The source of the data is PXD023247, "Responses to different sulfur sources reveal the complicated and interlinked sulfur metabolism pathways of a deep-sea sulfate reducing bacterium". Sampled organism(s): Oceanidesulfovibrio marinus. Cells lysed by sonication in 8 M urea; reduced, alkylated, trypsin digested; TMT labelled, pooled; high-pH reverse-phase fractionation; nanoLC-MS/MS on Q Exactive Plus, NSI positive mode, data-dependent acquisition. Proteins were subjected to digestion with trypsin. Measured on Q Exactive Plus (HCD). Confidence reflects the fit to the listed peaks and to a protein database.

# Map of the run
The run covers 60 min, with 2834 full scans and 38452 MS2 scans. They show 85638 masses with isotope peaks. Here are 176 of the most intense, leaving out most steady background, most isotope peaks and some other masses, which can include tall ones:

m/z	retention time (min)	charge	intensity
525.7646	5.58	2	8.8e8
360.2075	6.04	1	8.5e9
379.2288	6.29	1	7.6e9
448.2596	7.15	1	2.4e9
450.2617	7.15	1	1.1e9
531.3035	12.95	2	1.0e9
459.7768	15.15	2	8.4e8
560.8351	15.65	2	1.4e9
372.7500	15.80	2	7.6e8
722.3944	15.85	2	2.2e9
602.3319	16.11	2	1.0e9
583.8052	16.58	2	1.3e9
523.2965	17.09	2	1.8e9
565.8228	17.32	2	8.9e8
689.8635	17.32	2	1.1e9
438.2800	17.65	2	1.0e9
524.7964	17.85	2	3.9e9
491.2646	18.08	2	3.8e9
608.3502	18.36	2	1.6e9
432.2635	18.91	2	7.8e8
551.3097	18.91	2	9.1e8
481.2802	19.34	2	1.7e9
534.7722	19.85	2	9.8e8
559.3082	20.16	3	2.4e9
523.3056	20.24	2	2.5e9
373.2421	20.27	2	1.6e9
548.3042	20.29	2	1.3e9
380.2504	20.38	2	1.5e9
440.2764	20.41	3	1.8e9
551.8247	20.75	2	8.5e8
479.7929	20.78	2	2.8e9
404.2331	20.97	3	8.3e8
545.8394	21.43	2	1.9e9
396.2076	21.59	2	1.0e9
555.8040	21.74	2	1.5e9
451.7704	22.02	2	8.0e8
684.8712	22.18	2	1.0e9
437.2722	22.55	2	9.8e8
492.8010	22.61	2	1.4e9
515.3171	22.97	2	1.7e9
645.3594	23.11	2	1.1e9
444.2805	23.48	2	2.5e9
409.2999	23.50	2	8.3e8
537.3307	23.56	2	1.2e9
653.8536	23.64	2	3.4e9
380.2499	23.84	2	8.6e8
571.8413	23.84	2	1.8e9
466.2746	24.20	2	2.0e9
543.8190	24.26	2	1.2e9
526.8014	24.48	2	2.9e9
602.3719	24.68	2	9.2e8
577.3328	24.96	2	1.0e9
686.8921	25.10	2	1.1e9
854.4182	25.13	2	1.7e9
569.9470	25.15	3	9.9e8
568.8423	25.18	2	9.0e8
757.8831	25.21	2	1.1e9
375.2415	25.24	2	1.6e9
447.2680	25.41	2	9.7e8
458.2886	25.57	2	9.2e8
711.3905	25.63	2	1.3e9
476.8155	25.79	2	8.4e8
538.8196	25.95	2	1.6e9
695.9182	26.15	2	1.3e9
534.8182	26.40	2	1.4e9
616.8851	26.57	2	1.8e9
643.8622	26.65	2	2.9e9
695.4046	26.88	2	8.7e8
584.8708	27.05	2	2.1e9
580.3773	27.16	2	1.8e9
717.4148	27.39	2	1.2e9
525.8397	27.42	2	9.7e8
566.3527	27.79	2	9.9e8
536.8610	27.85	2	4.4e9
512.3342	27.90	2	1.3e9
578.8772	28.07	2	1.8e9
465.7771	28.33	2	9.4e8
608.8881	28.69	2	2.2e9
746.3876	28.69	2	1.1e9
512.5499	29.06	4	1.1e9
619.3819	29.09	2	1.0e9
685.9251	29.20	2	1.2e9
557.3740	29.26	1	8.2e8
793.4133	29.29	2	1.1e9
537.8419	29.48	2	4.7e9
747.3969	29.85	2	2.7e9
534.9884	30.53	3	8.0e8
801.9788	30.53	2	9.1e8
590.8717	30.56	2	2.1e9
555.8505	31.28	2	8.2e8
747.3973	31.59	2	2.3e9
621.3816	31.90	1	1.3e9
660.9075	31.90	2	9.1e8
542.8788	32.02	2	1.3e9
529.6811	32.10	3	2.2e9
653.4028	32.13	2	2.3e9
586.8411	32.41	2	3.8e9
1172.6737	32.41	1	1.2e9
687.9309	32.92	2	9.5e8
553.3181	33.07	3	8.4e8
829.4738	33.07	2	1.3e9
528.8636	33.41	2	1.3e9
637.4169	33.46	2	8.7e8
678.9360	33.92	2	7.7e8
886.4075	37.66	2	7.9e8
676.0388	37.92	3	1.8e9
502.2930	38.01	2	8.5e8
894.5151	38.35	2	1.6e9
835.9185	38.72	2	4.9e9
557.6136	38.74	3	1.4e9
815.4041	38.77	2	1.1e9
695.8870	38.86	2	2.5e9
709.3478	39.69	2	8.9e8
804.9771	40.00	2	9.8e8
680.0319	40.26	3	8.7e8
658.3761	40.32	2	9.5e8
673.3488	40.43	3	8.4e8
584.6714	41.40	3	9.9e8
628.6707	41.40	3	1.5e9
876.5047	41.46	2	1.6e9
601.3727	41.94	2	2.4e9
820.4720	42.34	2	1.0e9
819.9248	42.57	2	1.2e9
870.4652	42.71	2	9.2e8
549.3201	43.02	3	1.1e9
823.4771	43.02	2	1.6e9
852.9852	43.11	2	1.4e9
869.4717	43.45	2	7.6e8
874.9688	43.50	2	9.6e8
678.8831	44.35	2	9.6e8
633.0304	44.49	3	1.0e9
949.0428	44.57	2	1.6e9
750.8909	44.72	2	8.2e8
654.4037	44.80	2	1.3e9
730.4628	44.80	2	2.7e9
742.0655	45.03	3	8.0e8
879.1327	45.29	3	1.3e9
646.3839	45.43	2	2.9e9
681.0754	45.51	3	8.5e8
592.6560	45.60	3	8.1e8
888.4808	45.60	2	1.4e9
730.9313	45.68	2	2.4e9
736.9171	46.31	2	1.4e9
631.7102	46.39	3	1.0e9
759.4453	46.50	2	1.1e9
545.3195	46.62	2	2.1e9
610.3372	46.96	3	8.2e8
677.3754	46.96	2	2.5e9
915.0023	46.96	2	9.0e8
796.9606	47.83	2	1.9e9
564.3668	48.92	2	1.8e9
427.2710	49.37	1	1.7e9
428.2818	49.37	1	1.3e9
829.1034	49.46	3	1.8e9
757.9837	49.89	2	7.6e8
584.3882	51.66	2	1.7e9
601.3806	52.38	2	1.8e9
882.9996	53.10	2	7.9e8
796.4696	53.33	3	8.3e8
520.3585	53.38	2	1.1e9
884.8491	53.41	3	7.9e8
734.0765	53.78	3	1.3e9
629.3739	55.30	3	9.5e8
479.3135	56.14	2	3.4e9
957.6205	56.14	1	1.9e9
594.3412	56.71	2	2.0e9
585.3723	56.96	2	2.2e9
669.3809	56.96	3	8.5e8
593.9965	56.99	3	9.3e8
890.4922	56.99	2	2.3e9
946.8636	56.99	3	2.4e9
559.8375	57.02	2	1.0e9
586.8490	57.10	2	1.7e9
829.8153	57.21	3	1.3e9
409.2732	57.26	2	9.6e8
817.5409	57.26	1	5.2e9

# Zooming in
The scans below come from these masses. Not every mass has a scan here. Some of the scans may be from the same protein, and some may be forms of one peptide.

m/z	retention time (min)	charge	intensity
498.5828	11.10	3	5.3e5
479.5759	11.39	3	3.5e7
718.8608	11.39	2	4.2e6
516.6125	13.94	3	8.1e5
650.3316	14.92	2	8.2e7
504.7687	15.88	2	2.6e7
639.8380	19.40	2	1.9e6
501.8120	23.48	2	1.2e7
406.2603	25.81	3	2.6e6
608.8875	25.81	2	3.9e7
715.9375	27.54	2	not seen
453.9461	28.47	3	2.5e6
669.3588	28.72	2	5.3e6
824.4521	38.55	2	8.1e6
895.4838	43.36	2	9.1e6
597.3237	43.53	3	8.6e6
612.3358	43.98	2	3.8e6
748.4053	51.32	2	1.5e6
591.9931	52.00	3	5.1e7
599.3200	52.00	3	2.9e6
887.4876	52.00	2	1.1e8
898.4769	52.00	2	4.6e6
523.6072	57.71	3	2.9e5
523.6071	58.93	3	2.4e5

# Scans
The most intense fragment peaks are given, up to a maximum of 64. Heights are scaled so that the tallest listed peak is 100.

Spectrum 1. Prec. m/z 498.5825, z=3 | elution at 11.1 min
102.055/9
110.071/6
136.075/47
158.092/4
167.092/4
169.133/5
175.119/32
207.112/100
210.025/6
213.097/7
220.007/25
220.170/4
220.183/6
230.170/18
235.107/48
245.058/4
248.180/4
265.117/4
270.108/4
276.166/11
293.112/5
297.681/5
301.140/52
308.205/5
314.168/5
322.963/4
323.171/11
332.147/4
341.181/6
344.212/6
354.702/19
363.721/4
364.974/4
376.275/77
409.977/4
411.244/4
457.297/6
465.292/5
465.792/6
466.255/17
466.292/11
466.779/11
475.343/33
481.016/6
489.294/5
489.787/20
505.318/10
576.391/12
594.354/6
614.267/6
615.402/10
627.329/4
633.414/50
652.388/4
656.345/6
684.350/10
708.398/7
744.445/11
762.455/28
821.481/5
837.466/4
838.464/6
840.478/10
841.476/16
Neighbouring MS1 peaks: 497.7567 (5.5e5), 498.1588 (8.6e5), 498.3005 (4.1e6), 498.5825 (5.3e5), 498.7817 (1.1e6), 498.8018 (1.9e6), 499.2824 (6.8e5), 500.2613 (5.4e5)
Plausible peptides:
1) [TMT6plex]-GPNEGPVYTHHG - 35%
What each peak is:
ion	m/z
immonium E	102.055
immonium H	110.071
immonium Y	136.075
y2+	213.097
intact tag	230.170
y3-H2O+	332.147
y5+	614.267
b4+	627.329
b5+	684.350

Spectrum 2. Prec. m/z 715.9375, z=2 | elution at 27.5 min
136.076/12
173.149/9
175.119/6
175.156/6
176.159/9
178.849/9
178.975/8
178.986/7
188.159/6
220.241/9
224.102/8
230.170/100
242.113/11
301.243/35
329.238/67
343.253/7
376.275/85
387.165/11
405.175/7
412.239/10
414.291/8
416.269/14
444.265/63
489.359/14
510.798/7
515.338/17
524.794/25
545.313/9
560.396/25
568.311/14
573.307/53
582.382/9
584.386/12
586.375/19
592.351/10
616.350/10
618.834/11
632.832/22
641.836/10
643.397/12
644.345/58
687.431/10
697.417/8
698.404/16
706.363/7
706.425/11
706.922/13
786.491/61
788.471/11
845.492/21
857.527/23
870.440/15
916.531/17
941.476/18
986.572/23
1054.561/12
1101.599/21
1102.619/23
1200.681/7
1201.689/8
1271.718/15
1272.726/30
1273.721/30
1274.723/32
Plausible peptides:
1) [TMT6plex]-VSVAGPVSEK[TMT6plex] - 99%
What each peak is:
ion	m/z
intact tag	230.170
a1+	301.243
b1+	329.238
y1+	376.275
b2+	416.269
b3+	515.338
b4+	586.375
y3+	592.351
b5+	643.397
parent-H2O++	706.922
y5+	788.471
y6+	845.492
y7+	916.531
y9+	1102.619

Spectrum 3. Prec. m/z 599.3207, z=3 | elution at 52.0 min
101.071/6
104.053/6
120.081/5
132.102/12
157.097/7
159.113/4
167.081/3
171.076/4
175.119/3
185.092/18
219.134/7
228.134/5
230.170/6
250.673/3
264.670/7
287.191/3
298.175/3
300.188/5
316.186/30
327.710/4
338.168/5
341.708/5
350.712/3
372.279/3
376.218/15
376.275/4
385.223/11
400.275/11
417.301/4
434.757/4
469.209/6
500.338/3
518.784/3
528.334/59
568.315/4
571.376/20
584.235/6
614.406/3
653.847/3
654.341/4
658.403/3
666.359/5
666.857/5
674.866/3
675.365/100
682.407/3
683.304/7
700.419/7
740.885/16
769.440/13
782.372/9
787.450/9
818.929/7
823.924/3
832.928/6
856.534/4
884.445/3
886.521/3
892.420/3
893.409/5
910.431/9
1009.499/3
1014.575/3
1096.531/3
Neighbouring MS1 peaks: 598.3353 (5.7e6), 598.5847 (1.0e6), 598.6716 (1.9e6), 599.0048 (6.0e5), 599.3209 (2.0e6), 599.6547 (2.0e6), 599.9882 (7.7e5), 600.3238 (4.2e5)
Plausible peptides:
1) [TMT6plex]-GLQATSVQVVDMPSL, carrying a sodium ion in place of a proton (+21.982 Da) at an undetermined site - 90%
What each peak is:
ion	m/z
immonium Q	101.071
immonium M	104.053
y1+	132.102
internal PS-CO	157.097
internal PS-H2O	167.081
internal PS	185.092
y2+	219.134
internal VQ	228.134
intact tag	230.170
b1+	287.191
y3-H2O+	298.175
y3+	316.186
a2+	372.279
b2+	400.275
a3+	500.338
b3+	528.334
y5+	584.235
b5-H2O+	682.407
y6+	683.304
b5+	700.419
b6-H2O+	769.440
y7+	782.372
b6+	787.450
b7+	886.521
y8-H2O+	892.420
y8-NH3+	893.409
y8+	910.431
y9+	1009.499
b8+	1014.575
y10+	1096.531

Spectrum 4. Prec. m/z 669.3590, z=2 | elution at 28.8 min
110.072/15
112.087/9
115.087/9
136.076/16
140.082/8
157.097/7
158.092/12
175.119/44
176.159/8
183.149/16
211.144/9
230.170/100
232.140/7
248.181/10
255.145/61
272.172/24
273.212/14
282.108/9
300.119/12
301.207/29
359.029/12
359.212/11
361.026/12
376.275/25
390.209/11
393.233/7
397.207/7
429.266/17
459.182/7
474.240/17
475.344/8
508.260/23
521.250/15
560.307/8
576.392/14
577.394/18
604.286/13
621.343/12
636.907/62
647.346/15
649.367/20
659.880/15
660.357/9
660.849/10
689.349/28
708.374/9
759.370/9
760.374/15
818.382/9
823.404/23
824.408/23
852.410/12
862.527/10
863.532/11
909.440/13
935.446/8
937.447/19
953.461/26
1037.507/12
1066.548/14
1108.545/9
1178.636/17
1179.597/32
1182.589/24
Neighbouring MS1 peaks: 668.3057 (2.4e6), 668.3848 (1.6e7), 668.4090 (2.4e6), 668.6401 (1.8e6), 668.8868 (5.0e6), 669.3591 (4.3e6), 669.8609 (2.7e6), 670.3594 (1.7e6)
Plausible peptides:
1) [TMT6plex]-AQMEYTLPR - 99%
What each peak is:
ion	m/z
immonium R-NH3	112.087
immonium Y	136.076
y1-NH3+	158.092
y1+	175.119
intact tag	230.170
y2-NH3+	255.145
y2+	272.172
a1+	273.212
b1+	301.207
b2+	429.266
b3+	560.307
y5+	649.367
parent-H2O++	660.357
parent-NH3++	660.849
b4+	689.349
b5+	852.410
b6-H2O+	935.446
b6+	953.461
y8+	1037.507
b7+	1066.548

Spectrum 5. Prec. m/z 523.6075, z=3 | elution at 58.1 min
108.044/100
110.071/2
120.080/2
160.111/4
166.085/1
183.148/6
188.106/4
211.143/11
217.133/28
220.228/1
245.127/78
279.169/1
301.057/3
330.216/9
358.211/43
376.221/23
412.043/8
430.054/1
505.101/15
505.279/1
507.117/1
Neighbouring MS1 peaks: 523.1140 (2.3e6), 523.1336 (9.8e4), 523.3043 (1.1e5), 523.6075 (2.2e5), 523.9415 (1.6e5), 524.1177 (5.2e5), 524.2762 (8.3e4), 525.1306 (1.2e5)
Plausible peptides:
1) [TMT6plex]-VFHGEDYGFLR - 60%
What each peak is:
ion	m/z
immonium H	110.071
immonium F	120.080

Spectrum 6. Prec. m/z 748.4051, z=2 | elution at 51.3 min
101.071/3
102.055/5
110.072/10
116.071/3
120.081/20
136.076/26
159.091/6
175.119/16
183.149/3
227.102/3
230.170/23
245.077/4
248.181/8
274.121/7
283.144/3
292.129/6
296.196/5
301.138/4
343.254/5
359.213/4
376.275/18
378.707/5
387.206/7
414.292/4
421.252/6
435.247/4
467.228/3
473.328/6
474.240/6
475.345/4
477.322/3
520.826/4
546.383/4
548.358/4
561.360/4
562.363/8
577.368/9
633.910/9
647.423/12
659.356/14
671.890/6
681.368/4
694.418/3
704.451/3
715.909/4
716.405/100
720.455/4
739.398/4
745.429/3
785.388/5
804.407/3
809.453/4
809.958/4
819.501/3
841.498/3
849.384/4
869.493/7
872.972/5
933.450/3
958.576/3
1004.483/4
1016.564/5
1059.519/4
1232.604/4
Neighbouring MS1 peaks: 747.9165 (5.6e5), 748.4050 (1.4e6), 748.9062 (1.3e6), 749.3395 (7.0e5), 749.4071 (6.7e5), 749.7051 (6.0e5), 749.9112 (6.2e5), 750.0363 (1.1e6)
Plausible peptides:
1) [TMT6plex]-EDLM[Oxidation]DLVFLR - 40%
What each peak is:
ion	m/z
immonium E	102.055
immonium F	120.081
y1+	175.119
intact tag	230.170
b1+	359.213
b2+	474.240
y5+	647.423
parent-CH4SO++	716.405
parent-H2O++	739.398
y6-NH3+	745.429
b5-CH4SO+	785.388
b5+	849.384
y8-CH4SO+	958.576

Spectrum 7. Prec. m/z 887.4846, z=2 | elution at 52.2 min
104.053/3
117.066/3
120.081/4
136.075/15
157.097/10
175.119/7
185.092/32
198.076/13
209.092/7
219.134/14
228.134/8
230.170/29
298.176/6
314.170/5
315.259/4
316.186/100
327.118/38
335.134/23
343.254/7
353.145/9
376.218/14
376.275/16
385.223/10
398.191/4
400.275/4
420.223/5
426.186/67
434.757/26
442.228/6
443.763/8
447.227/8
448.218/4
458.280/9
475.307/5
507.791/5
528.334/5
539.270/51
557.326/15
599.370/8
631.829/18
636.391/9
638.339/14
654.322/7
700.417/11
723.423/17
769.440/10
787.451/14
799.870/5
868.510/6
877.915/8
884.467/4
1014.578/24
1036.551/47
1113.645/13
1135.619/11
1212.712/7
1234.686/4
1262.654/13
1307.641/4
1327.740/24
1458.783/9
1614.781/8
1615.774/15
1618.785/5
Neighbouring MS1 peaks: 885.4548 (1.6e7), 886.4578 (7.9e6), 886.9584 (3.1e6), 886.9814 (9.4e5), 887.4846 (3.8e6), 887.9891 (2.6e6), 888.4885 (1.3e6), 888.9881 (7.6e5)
Relative to scan 3, the neutral mass is about 21.99 Da lighter. The peaks in common include scan 3's b2+, b3+, b5+, b6+, b8+, y2+ and y3+.
Plausible peptides:
1) [TMT6plex]-GLQATSVQVVDMPSL - 98%
What each peak is:
ion	m/z
immonium M	104.053
y2+	219.134
intact tag	230.170
y3-H2O+	298.176
internal VVD	314.170
y3+	316.186
b2+	400.275
internal QVVD	442.228
y4+	447.227
b3+	528.334
b4+	599.370
b5+	700.417
b6-H2O+	769.440
b6+	787.451
b7-H2O+	868.510
b8+	1014.578
b9+	1113.645
b10+	1212.712
b11+	1327.740
b12+	1458.783

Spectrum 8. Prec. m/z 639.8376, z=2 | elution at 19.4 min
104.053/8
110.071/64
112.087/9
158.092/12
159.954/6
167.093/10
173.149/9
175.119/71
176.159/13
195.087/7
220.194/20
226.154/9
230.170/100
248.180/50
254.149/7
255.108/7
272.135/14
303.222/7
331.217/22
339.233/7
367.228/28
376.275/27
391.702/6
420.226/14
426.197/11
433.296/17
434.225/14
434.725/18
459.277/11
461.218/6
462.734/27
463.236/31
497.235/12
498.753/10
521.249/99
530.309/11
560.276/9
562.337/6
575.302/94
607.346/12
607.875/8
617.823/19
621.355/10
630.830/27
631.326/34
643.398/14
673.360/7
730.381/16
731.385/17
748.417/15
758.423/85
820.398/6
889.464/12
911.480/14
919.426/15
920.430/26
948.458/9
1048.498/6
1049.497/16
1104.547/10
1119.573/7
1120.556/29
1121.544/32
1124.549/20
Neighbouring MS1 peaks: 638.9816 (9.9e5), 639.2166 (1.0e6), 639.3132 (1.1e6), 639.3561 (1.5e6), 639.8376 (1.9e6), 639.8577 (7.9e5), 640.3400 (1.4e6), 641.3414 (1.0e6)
Plausible peptides:
1) [TMT6plex]-TQALDMTNR - 99%
What each peak is:
ion	m/z
immonium M	104.053
immonium R-NH3	112.087
y1-NH3+	158.092
y1+	175.119
intact tag	230.170
y2-NH3+	272.135
a1+	303.222
b1+	331.217
b2+	459.277
y4+	521.249
b3+	530.309
parent-H2O++	630.830
parent-NH3++	631.326
b4+	643.398
b5+	758.423
y7+	820.398
b6+	889.464
y8+	948.458
b8+	1104.547

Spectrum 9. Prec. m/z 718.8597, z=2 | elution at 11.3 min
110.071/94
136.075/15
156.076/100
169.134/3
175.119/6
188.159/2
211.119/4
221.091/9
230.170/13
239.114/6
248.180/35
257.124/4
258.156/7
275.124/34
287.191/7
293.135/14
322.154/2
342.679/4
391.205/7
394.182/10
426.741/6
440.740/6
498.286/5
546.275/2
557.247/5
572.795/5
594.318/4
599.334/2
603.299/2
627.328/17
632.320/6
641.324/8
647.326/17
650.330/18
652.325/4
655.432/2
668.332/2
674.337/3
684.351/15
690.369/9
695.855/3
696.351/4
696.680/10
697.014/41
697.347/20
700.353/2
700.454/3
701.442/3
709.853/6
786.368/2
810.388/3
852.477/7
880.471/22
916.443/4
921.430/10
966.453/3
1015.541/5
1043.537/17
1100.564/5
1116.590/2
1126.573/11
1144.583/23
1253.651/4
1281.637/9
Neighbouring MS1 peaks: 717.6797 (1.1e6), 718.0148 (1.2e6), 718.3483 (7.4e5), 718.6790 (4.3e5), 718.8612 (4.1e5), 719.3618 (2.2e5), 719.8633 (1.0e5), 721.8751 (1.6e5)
Plausible peptides:
1) [TMT6plex]-GPNEGPVYTHH - 99%
What each peak is:
ion	m/z
immonium H	110.071
immonium Y	136.075
y1+	156.076
internal TH-CO	211.119
intact tag	230.170
internal TH	239.114
y2-H2O+	275.124
b1+	287.191
y2+	293.135
y3+	394.182
b3+	498.286
y4+	557.247
a4+	599.334
b4+	627.328
b10-H2O++	632.320
b10++	641.324
b5+	684.351
parent-H2O++	709.853
y7+	810.388
a7+	852.477
b7+	880.471
a8+	1015.541
b8+	1043.537
a9+	1116.590
b9-H2O+	1126.573
b9+	1144.583
a10+	1253.651
b10+	1281.637

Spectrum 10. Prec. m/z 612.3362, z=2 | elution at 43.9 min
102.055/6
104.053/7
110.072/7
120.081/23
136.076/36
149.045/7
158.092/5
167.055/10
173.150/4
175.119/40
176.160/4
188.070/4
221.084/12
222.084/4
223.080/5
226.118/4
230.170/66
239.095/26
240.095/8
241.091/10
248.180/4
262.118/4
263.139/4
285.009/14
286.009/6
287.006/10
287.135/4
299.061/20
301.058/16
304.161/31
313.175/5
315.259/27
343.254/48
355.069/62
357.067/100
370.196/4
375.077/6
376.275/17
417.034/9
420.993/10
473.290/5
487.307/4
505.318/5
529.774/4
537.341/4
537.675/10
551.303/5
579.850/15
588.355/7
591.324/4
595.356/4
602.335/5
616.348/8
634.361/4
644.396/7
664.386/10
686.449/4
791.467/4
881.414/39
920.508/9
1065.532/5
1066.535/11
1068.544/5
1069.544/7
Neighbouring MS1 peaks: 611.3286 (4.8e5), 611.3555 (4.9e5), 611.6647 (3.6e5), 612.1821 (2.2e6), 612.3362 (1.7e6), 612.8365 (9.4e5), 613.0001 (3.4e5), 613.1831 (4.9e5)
Plausible peptides:
1) [TMT6plex]-LPGFFEER - 99%
What each peak is:
ion	m/z
immonium E	102.055
immonium F	120.081
y1-NH3+	158.092
y1+	175.119
intact tag	230.170
y2-NH3+	287.135
y2+	304.161
a1+	315.259
b1+	343.254
b4+	644.396
b5+	791.467
y7+	881.414
b6+	920.508

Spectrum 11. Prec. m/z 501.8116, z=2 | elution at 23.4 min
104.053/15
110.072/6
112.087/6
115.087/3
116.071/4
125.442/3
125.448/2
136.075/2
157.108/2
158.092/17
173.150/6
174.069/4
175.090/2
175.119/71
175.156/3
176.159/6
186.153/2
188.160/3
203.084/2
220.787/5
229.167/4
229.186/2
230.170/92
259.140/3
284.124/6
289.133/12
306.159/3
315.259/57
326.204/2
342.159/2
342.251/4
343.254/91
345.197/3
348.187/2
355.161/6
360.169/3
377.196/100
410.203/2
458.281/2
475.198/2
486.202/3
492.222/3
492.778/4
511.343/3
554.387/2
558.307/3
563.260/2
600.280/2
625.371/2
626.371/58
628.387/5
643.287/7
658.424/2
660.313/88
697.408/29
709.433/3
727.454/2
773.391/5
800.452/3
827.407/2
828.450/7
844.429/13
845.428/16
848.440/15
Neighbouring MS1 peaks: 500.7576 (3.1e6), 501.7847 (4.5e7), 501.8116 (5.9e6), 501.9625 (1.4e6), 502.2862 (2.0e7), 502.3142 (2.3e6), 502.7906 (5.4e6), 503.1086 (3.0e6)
Plausible peptides:
1) [TMT6plex]-DIVAVTR - 90%
What each peak is:
ion	m/z
immonium R-NH3	112.087
y1-H2O+	157.108
y1-NH3+	158.092
y1+	175.119
intact tag	230.170
y2-NH3+	259.140
b1+	345.197
b2+	458.281
b4+	628.387
y6+	658.424
b5+	727.454

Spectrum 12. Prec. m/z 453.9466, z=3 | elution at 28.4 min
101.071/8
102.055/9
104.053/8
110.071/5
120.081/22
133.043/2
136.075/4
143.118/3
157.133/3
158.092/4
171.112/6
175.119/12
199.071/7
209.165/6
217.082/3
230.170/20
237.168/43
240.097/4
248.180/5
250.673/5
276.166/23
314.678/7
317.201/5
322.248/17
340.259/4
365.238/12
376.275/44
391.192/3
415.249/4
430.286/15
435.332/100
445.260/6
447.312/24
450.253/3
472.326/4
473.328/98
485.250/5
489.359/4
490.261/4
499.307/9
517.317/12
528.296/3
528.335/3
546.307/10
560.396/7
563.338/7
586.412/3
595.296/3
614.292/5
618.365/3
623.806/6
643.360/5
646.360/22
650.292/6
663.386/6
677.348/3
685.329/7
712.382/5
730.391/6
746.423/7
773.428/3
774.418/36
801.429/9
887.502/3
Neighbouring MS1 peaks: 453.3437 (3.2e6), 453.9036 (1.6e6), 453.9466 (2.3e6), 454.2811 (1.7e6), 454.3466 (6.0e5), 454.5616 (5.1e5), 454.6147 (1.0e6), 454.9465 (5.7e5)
Plausible peptides:
1) [TMT6plex]-SISEQLPK[TMT6plex] - 99%
What each peak is:
ion	m/z
immonium Q	101.071
immonium E	102.055
intact tag	230.170
y2++	237.168
b1+	317.201
y1+	376.275
b2+	430.286
y2+	473.328
b3-H2O+	499.307
b3+	517.317
y3+	586.412
a4+	618.365
b4+	646.360
a5+	746.423
b5+	774.418
b6+	887.502

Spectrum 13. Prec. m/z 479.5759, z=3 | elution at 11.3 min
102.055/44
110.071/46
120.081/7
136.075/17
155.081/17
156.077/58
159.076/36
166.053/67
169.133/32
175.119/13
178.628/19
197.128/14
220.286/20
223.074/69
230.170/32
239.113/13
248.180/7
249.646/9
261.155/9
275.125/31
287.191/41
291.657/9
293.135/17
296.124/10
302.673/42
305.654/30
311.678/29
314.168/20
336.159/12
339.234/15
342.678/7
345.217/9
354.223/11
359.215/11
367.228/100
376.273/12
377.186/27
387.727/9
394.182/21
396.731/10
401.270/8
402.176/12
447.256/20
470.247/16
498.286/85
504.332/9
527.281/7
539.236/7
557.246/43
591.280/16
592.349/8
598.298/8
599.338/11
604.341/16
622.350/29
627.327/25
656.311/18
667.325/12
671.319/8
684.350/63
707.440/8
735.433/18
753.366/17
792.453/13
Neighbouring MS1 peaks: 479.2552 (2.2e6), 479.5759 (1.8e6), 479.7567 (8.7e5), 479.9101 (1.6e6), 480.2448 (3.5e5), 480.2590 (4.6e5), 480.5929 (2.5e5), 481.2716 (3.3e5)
The same neutral mass as scan 9, in a different charge state and at about the same time. Recurring here: that scan's b1+, b3+, b4+, b5+, y1+, y2+, y3+ and y4+.
Plausible peptides:
1) [TMT6plex]-GPNEGPVYTHH - 99%
What each peak is:
ion	m/z
immonium E	102.055
immonium H	110.071
immonium Y	136.075
y1+	156.077
intact tag	230.170
y2-H2O+	275.125
b1+	287.191
y2+	293.135
y6++	377.186
y3+	394.182
internal YTH	402.176
b3+	498.286
y4-H2O+	539.236
y4+	557.246
internal PVYTH	598.298
b4+	627.327
y5+	656.311
b5-NH3+	667.325
b5+	684.350
y6+	753.366

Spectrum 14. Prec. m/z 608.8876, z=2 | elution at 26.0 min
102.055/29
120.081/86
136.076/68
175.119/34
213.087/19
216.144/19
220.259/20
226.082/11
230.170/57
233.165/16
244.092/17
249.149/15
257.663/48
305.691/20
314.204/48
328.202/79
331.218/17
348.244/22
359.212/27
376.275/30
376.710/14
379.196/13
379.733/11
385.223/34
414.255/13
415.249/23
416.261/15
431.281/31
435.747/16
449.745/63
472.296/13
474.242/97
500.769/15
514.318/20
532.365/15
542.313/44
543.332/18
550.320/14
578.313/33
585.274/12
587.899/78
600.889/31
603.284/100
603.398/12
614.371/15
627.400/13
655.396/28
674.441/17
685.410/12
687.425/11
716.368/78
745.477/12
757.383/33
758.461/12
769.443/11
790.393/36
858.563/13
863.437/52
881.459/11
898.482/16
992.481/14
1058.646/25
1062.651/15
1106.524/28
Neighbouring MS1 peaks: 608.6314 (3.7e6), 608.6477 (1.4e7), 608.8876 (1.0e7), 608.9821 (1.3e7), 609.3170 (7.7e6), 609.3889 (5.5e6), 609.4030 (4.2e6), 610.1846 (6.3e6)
Plausible peptides:
1) [TMT6plex]-ELAAAGVK[TMT6plex] - 90%
What each peak is:
ion	m/z
immonium E	102.055
intact tag	230.170
a1+	331.218
b1+	359.212
y1+	376.275
b2+	472.296
y3+	532.365
b3+	543.332
y4+	603.398
b4+	614.371
y5+	674.441
b5+	685.410
y6+	745.477
y7+	858.563

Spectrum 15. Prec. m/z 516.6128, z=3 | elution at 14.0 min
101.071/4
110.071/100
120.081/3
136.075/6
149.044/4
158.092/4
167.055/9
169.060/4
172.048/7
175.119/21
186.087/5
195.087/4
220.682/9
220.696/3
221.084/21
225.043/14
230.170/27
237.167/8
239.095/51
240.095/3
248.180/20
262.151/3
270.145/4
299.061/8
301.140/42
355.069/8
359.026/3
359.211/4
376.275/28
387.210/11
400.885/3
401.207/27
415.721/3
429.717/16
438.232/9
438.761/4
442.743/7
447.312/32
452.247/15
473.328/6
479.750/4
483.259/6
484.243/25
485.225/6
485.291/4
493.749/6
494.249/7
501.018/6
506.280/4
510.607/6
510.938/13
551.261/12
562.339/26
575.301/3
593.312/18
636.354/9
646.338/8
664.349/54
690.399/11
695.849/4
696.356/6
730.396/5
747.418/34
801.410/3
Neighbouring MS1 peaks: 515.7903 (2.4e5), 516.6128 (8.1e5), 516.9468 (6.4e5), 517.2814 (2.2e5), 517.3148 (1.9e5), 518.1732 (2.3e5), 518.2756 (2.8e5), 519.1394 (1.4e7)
Plausible peptides:
1) [TMT6plex]-EFSAHGQDAK[TMT6plex] - 99%
What each peak is:
ion	m/z
immonium Q	101.071
immonium H	110.071
immonium F	120.081
internal GQ-CO	158.092
internal GQ	186.087
internal HG	195.087
intact tag	230.170
b1+	359.211
y1+	376.275
b5++	401.207
b6++	429.717
y6++	442.743
y2+	447.312
b7++	493.749
b7++ 13C	494.249
b2+	506.280
parent-H2O+++	510.607
parent-NH3+++	510.938
b8++	551.261
y3+	562.339
b3-H2O+	575.301
b3+	593.312
a4+	636.354
b4-H2O+	646.338
b4+	664.349
y4+	690.399
y5-NH3+	730.396
y5+	747.418
b5+	801.410

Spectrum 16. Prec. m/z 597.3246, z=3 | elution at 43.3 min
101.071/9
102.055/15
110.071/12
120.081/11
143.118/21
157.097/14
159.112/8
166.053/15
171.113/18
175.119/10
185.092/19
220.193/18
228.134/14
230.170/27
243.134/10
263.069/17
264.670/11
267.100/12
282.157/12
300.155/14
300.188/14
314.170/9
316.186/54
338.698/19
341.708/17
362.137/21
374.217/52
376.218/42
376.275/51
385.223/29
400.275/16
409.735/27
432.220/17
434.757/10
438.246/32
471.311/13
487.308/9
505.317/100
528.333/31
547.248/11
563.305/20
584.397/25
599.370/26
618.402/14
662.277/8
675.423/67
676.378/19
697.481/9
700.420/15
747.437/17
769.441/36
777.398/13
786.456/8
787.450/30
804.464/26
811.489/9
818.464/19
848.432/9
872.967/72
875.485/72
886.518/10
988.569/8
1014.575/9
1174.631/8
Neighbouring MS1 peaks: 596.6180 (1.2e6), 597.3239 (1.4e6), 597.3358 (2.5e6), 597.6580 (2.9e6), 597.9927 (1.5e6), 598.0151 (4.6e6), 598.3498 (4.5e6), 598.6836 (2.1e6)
Compared with scan 7, the neutral mass is about 16.00 Da heavier. Shared peaks include that scan's b2+, b3+, b4+, b5+, b6+, b8+ and y3+.
Plausible peptides:
1) [TMT6plex]-GLQATSVQVVDM[Oxidation]PSL - 99%
What each peak is:
ion	m/z
immonium Q	101.071
intact tag	230.170
y3+	316.186
b2+	400.275
b3+	528.333
b4+	599.370
b5+	700.420
b6-H2O+	769.441
b6+	787.450
b7+	886.518
b8+	1014.575

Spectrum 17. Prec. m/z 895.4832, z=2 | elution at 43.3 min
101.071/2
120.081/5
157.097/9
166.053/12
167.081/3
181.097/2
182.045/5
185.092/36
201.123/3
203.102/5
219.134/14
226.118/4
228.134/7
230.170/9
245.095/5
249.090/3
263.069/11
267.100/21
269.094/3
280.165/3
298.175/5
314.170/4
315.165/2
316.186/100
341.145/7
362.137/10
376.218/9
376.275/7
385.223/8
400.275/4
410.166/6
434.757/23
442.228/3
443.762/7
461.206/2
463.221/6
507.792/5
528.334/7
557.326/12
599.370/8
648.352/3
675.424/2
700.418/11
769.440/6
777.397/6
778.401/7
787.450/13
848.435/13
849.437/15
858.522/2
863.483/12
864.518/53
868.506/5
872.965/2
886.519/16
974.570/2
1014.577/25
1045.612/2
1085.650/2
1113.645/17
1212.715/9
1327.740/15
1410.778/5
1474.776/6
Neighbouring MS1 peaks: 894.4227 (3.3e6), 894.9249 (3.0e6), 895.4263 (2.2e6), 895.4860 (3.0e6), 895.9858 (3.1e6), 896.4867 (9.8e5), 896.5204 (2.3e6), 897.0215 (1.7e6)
The same neutral mass as scan 16, at another charge and at about the same time. Recurring here: that scan's b2+, b3+, b4+, b5+, b6+, b7+, b8+ and y3+.
Plausible peptides:
1) [TMT6plex]-GLQATSVQVVDM[Oxidation]PSL - 99%
What each peak is:
ion	m/z
immonium Q	101.071
internal PS-CO	157.097
internal PS-H2O	167.081
internal PS	185.092
y2-H2O+	201.123
y2+	219.134
internal VQ	228.134
intact tag	230.170
internal M[Oxidation]P	245.095
internal DM[Oxidation]	263.069
y3-H2O+	298.175
internal VVD	314.170
internal SVQ	315.165
y3+	316.186
internal VDM[Oxidation]	362.137
b2+	400.275
internal QVVD	442.228
internal VVDM[Oxidation]	461.206
y4+	463.221
b3+	528.334
b4+	599.370
b5+	700.418
b6-H2O+	769.440
b6+	787.450
a7+	858.522
parent-CH4SO++	863.483
b7-H2O+	868.506
b7+	886.519
b8+	1014.577
a9+	1085.650
b9+	1113.645
b10+	1212.715
b11+	1327.740
b12-CH4SO+	1410.778
b12+	1474.776

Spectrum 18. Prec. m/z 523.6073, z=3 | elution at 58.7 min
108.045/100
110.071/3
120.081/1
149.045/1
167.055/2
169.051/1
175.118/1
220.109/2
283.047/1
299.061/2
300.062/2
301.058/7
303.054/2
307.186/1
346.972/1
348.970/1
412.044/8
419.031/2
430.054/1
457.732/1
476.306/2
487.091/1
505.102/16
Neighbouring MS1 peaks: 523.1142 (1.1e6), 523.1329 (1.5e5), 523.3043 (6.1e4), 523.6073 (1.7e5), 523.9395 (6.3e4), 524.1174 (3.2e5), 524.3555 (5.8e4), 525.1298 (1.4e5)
Plausible peptides:
1) [TMT6plex]-VFHGEDYGFLR - 90%
What each peak is:
ion	m/z
immonium H	110.071
immonium F	120.081
y1+	175.118
b3++	307.186
b6++	457.732
b2+	476.306

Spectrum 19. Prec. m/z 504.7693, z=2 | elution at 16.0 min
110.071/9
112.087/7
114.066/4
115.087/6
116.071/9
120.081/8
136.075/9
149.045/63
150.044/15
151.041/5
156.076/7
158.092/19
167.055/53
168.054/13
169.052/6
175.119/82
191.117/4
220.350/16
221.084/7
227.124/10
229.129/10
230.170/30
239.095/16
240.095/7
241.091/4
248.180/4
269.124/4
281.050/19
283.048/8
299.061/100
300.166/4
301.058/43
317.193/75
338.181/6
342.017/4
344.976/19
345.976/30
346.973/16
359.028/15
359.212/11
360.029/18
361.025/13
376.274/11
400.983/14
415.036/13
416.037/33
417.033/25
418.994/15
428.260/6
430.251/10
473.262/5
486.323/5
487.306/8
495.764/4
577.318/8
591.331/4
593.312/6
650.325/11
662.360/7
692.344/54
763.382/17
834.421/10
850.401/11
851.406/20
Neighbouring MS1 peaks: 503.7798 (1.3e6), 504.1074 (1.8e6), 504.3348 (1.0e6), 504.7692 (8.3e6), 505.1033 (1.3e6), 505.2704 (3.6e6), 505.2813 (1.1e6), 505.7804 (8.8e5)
Plausible peptides:
1) [TMT6plex]-EAFDAAR - 99%
What each peak is:
ion	m/z
immonium R-NH3	112.087
immonium F	120.081
y1-NH3+	158.092
y1+	175.119
y2-NH3+	229.129
intact tag	230.170
y3-NH3+	300.166
y3+	317.193
b1+	359.212
b2+	430.251
parent-H2O++	495.764
b3+	577.318
y6+	650.325
b4+	692.344
b5+	763.382
b6+	834.421

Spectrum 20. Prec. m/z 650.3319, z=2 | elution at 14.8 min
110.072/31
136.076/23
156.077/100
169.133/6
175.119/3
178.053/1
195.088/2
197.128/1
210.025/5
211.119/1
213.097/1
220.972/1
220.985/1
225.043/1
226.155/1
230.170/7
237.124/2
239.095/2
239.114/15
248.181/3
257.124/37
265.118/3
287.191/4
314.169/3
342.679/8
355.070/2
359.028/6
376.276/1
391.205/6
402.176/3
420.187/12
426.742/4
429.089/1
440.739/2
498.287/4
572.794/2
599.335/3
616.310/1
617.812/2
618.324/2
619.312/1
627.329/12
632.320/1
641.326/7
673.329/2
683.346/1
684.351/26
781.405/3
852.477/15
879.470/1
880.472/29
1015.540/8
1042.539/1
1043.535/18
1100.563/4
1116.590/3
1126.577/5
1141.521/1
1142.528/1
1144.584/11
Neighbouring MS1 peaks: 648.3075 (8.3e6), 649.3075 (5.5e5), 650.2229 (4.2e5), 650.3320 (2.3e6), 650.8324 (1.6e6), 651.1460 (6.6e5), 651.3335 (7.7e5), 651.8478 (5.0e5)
Relative to scan 9, this peptide measures about 137.06 Da lighter. Recurring here: that scan's b1+, b3+, b4+, b5+, b7+, b8+, b9+ and y1+. Moved by the same mass: scan 9's y3+ to 257.124 (y2+ here), y4+ to 420.187 (y3+ here), y7+ to 673.329 (y6+ here).
Plausible peptides:
1) [TMT6plex]-GPNEGPVYTH - 99%
What each peak is:
ion	m/z
immonium H	110.072
immonium Y	136.076
y1+	156.077
internal PV-CO	169.133
internal PV	197.128
intact tag	230.170
internal YT-CO	237.124
y2-H2O+	239.114
y2+	257.124
internal YT	265.118
b1+	287.191
y3-H2O+	402.176
y3+	420.187
b3+	498.287
a4+	599.335
y5+	616.310
b4+	627.329
parent-H2O++	641.326
y6+	673.329
b5+	684.351
b6+	781.405
a7+	852.477
b7+	880.472
a8+	1015.540
b8+	1043.535
a9+	1116.590
b9-H2O+	1126.577
b9+	1144.584

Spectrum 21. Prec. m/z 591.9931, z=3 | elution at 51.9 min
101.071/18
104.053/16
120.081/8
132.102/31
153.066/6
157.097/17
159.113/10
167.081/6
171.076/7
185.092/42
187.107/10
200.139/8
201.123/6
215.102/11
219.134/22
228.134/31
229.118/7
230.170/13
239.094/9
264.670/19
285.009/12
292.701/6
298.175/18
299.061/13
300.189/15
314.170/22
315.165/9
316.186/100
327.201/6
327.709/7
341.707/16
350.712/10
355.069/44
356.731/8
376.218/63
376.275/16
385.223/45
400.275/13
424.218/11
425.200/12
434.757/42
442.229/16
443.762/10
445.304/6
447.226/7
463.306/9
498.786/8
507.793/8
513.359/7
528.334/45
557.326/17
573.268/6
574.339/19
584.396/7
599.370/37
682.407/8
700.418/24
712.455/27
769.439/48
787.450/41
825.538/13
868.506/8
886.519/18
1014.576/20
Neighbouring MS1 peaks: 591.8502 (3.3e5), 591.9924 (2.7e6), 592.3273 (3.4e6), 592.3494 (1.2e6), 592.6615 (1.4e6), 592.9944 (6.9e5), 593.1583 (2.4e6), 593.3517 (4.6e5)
Same neutral mass as scan 7, at another charge and at about the same time. Shared peaks include scan 7's b3+, b4+, b5+, b6+, b8+, y2+, y3+ and y4+.
Plausible peptides:
1) [TMT6plex]-GLQATSVQVVDMPSL - 99%
What each peak is:
ion	m/z
immonium Q	101.071
immonium M	104.053
y1+	132.102
y2-H2O+	201.123
y2+	219.134
intact tag	230.170
y3-H2O+	298.175
internal VVD	314.170
internal SVQ	315.165
y3+	316.186
internal VQV	327.201
b2+	400.275
internal QVVD	442.229
y4+	447.226
b3+	528.334
b4+	599.370
b5-H2O+	682.407
b5+	700.418
b6-H2O+	769.439
b6+	787.450
b7-H2O+	868.506
b7+	886.519
b8+	1014.576

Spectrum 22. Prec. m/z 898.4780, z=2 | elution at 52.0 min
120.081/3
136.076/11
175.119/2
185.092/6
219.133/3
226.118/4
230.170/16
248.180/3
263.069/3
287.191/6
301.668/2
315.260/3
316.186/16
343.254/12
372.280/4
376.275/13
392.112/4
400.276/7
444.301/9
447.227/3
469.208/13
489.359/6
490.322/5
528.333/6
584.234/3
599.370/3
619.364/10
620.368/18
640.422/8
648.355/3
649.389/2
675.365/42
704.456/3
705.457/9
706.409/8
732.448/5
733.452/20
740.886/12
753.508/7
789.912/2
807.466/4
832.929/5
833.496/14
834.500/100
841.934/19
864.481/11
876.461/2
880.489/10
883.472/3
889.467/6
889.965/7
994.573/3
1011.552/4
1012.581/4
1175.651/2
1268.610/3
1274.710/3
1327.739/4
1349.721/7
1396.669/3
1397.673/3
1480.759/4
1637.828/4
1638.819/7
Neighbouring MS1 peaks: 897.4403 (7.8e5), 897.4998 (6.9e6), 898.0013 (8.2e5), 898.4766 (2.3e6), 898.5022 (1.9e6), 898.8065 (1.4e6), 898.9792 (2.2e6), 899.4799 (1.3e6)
Plausible peptides:
1) [TMT6plex]-GLQATSVQVVDMPSL + a sodium ion in place of a proton (+21.982 Da) (site open) - 40%
What each peak is:
ion	m/z
y2+	219.133
intact tag	230.170
b1+	287.191
y3+	316.186
a2+	372.280
b2+	400.276
y4+	447.227
b3+	528.333
y5+	584.234
b4+	599.370
parent-H2O++	889.467
parent-NH3++	889.965
y12+	1268.610
b11+	1349.721
y13+	1396.669
y13+ 13C	1397.673
b12+	1480.759

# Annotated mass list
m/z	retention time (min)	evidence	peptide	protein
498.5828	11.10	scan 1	[TMT6plex]-GPNEGPVYTHHG (only a guess)	Neelaredoxin (A0A6P1ZET7), if the peptide is right
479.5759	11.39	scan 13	[TMT6plex]-GPNEGPVYTHH	Neelaredoxin (A0A6P1ZET7)
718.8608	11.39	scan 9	[TMT6plex]-GPNEGPVYTHH	Neelaredoxin (A0A6P1ZET7)
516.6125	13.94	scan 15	[TMT6plex]-EFSAHGQDAK[TMT6plex]	Neelaredoxin (A0A6P1ZET7)
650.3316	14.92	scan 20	[TMT6plex]-GPNEGPVYTH	Neelaredoxin (A0A6P1ZET7)
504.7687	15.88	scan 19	[TMT6plex]-EAFDAAR	HPF/RaiA family ribosome-associated protein (A0A6P1ZBH0)
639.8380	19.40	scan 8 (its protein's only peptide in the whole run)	[TMT6plex]-TQALDMTNR	Response regulatory domain-containing protein (A0A6P1ZEE5) (rests on one peptide)
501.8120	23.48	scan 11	[TMT6plex]-DIVAVTR	FtsX-like permease family protein (A0ABX6NM16)
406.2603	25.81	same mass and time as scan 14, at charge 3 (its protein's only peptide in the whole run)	[TMT6plex]-ELAAAGVK[TMT6plex]	Radical SAM protein (A0ABX6NAL8) (rests on one peptide)
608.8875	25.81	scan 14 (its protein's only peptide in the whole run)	[TMT6plex]-ELAAAGVK[TMT6plex]	Radical SAM protein (A0ABX6NAL8) (rests on one peptide)
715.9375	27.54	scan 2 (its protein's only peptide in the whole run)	[TMT6plex]-VSVAGPVSEK[TMT6plex]	Pseudouridine synthase (A0A6P1ZKE2) (rests on one peptide)
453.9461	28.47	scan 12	[TMT6plex]-SISEQLPK[TMT6plex]	FtsX-like permease family protein (A0ABX6NM16)
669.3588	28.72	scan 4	[TMT6plex]-AQMEYTLPR	hflX
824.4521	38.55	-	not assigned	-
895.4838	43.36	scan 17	[TMT6plex]-GLQATSVQVVDM[Oxidation]PSL	HPF/RaiA family ribosome-associated protein (A0A6P1ZBH0)
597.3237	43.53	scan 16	[TMT6plex]-GLQATSVQVVDM[Oxidation]PSL	HPF/RaiA family ribosome-associated protein (A0A6P1ZBH0)
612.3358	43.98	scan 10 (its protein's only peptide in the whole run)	[TMT6plex]-LPGFFEER	HDOD domain-containing protein (A0ABX6NF85) (rests on one peptide)
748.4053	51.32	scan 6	[TMT6plex]-EDLM[Oxidation]DLVFLR (only a guess)	hflX, if the peptide is right
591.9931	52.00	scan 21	[TMT6plex]-GLQATSVQVVDMPSL	HPF/RaiA family ribosome-associated protein (A0A6P1ZBH0)
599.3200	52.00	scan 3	[TMT6plex]-GLQATSVQVVDMPSL with a sodium ion in place of a proton (+21.982 Da) (unlocalised)	HPF/RaiA family ribosome-associated protein (A0A6P1ZBH0)
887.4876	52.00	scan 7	[TMT6plex]-GLQATSVQVVDMPSL	HPF/RaiA family ribosome-associated protein (A0A6P1ZBH0)
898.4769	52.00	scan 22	[TMT6plex]-GLQATSVQVVDMPSL, carrying a sodium ion in place of a proton (+21.982 Da) at an undetermined site (only a guess)	HPF/RaiA family ribosome-associated protein (A0A6P1ZBH0), if the peptide is right
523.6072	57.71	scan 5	[TMT6plex]-VFHGEDYGFLR (uncertain)	HPF/RaiA family ribosome-associated protein (A0A6P1ZBH0), if the peptide is right
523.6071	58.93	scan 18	[TMT6plex]-VFHGEDYGFLR	HPF/RaiA family ribosome-associated protein (A0A6P1ZBH0)

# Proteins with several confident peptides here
- Scans 3, 7, 16, 17, 18, 19 and 21: 3 peptides of HPF/RaiA family ribosome-associated protein (DQK91_18340, A0A6P1ZBH0). These scans cover residues 92-98, 127-137 and 175-189 of its 189 residues. Scans 5 and 22 may belong here too.
- Scans 9, 13, 15 and 20: 3 peptides of Neelaredoxin (DQK91_14115, A0A6P1ZET7). These scans cover residues 75-95 of its 130 residues. Scan 1 may belong here too.
- Scans 11 and 12: 2 peptides of FtsX-like permease family protein (E8L03_18220, A0ABX6NM16). These scans cover residues 524-531 and 551-557 of its 861 residues.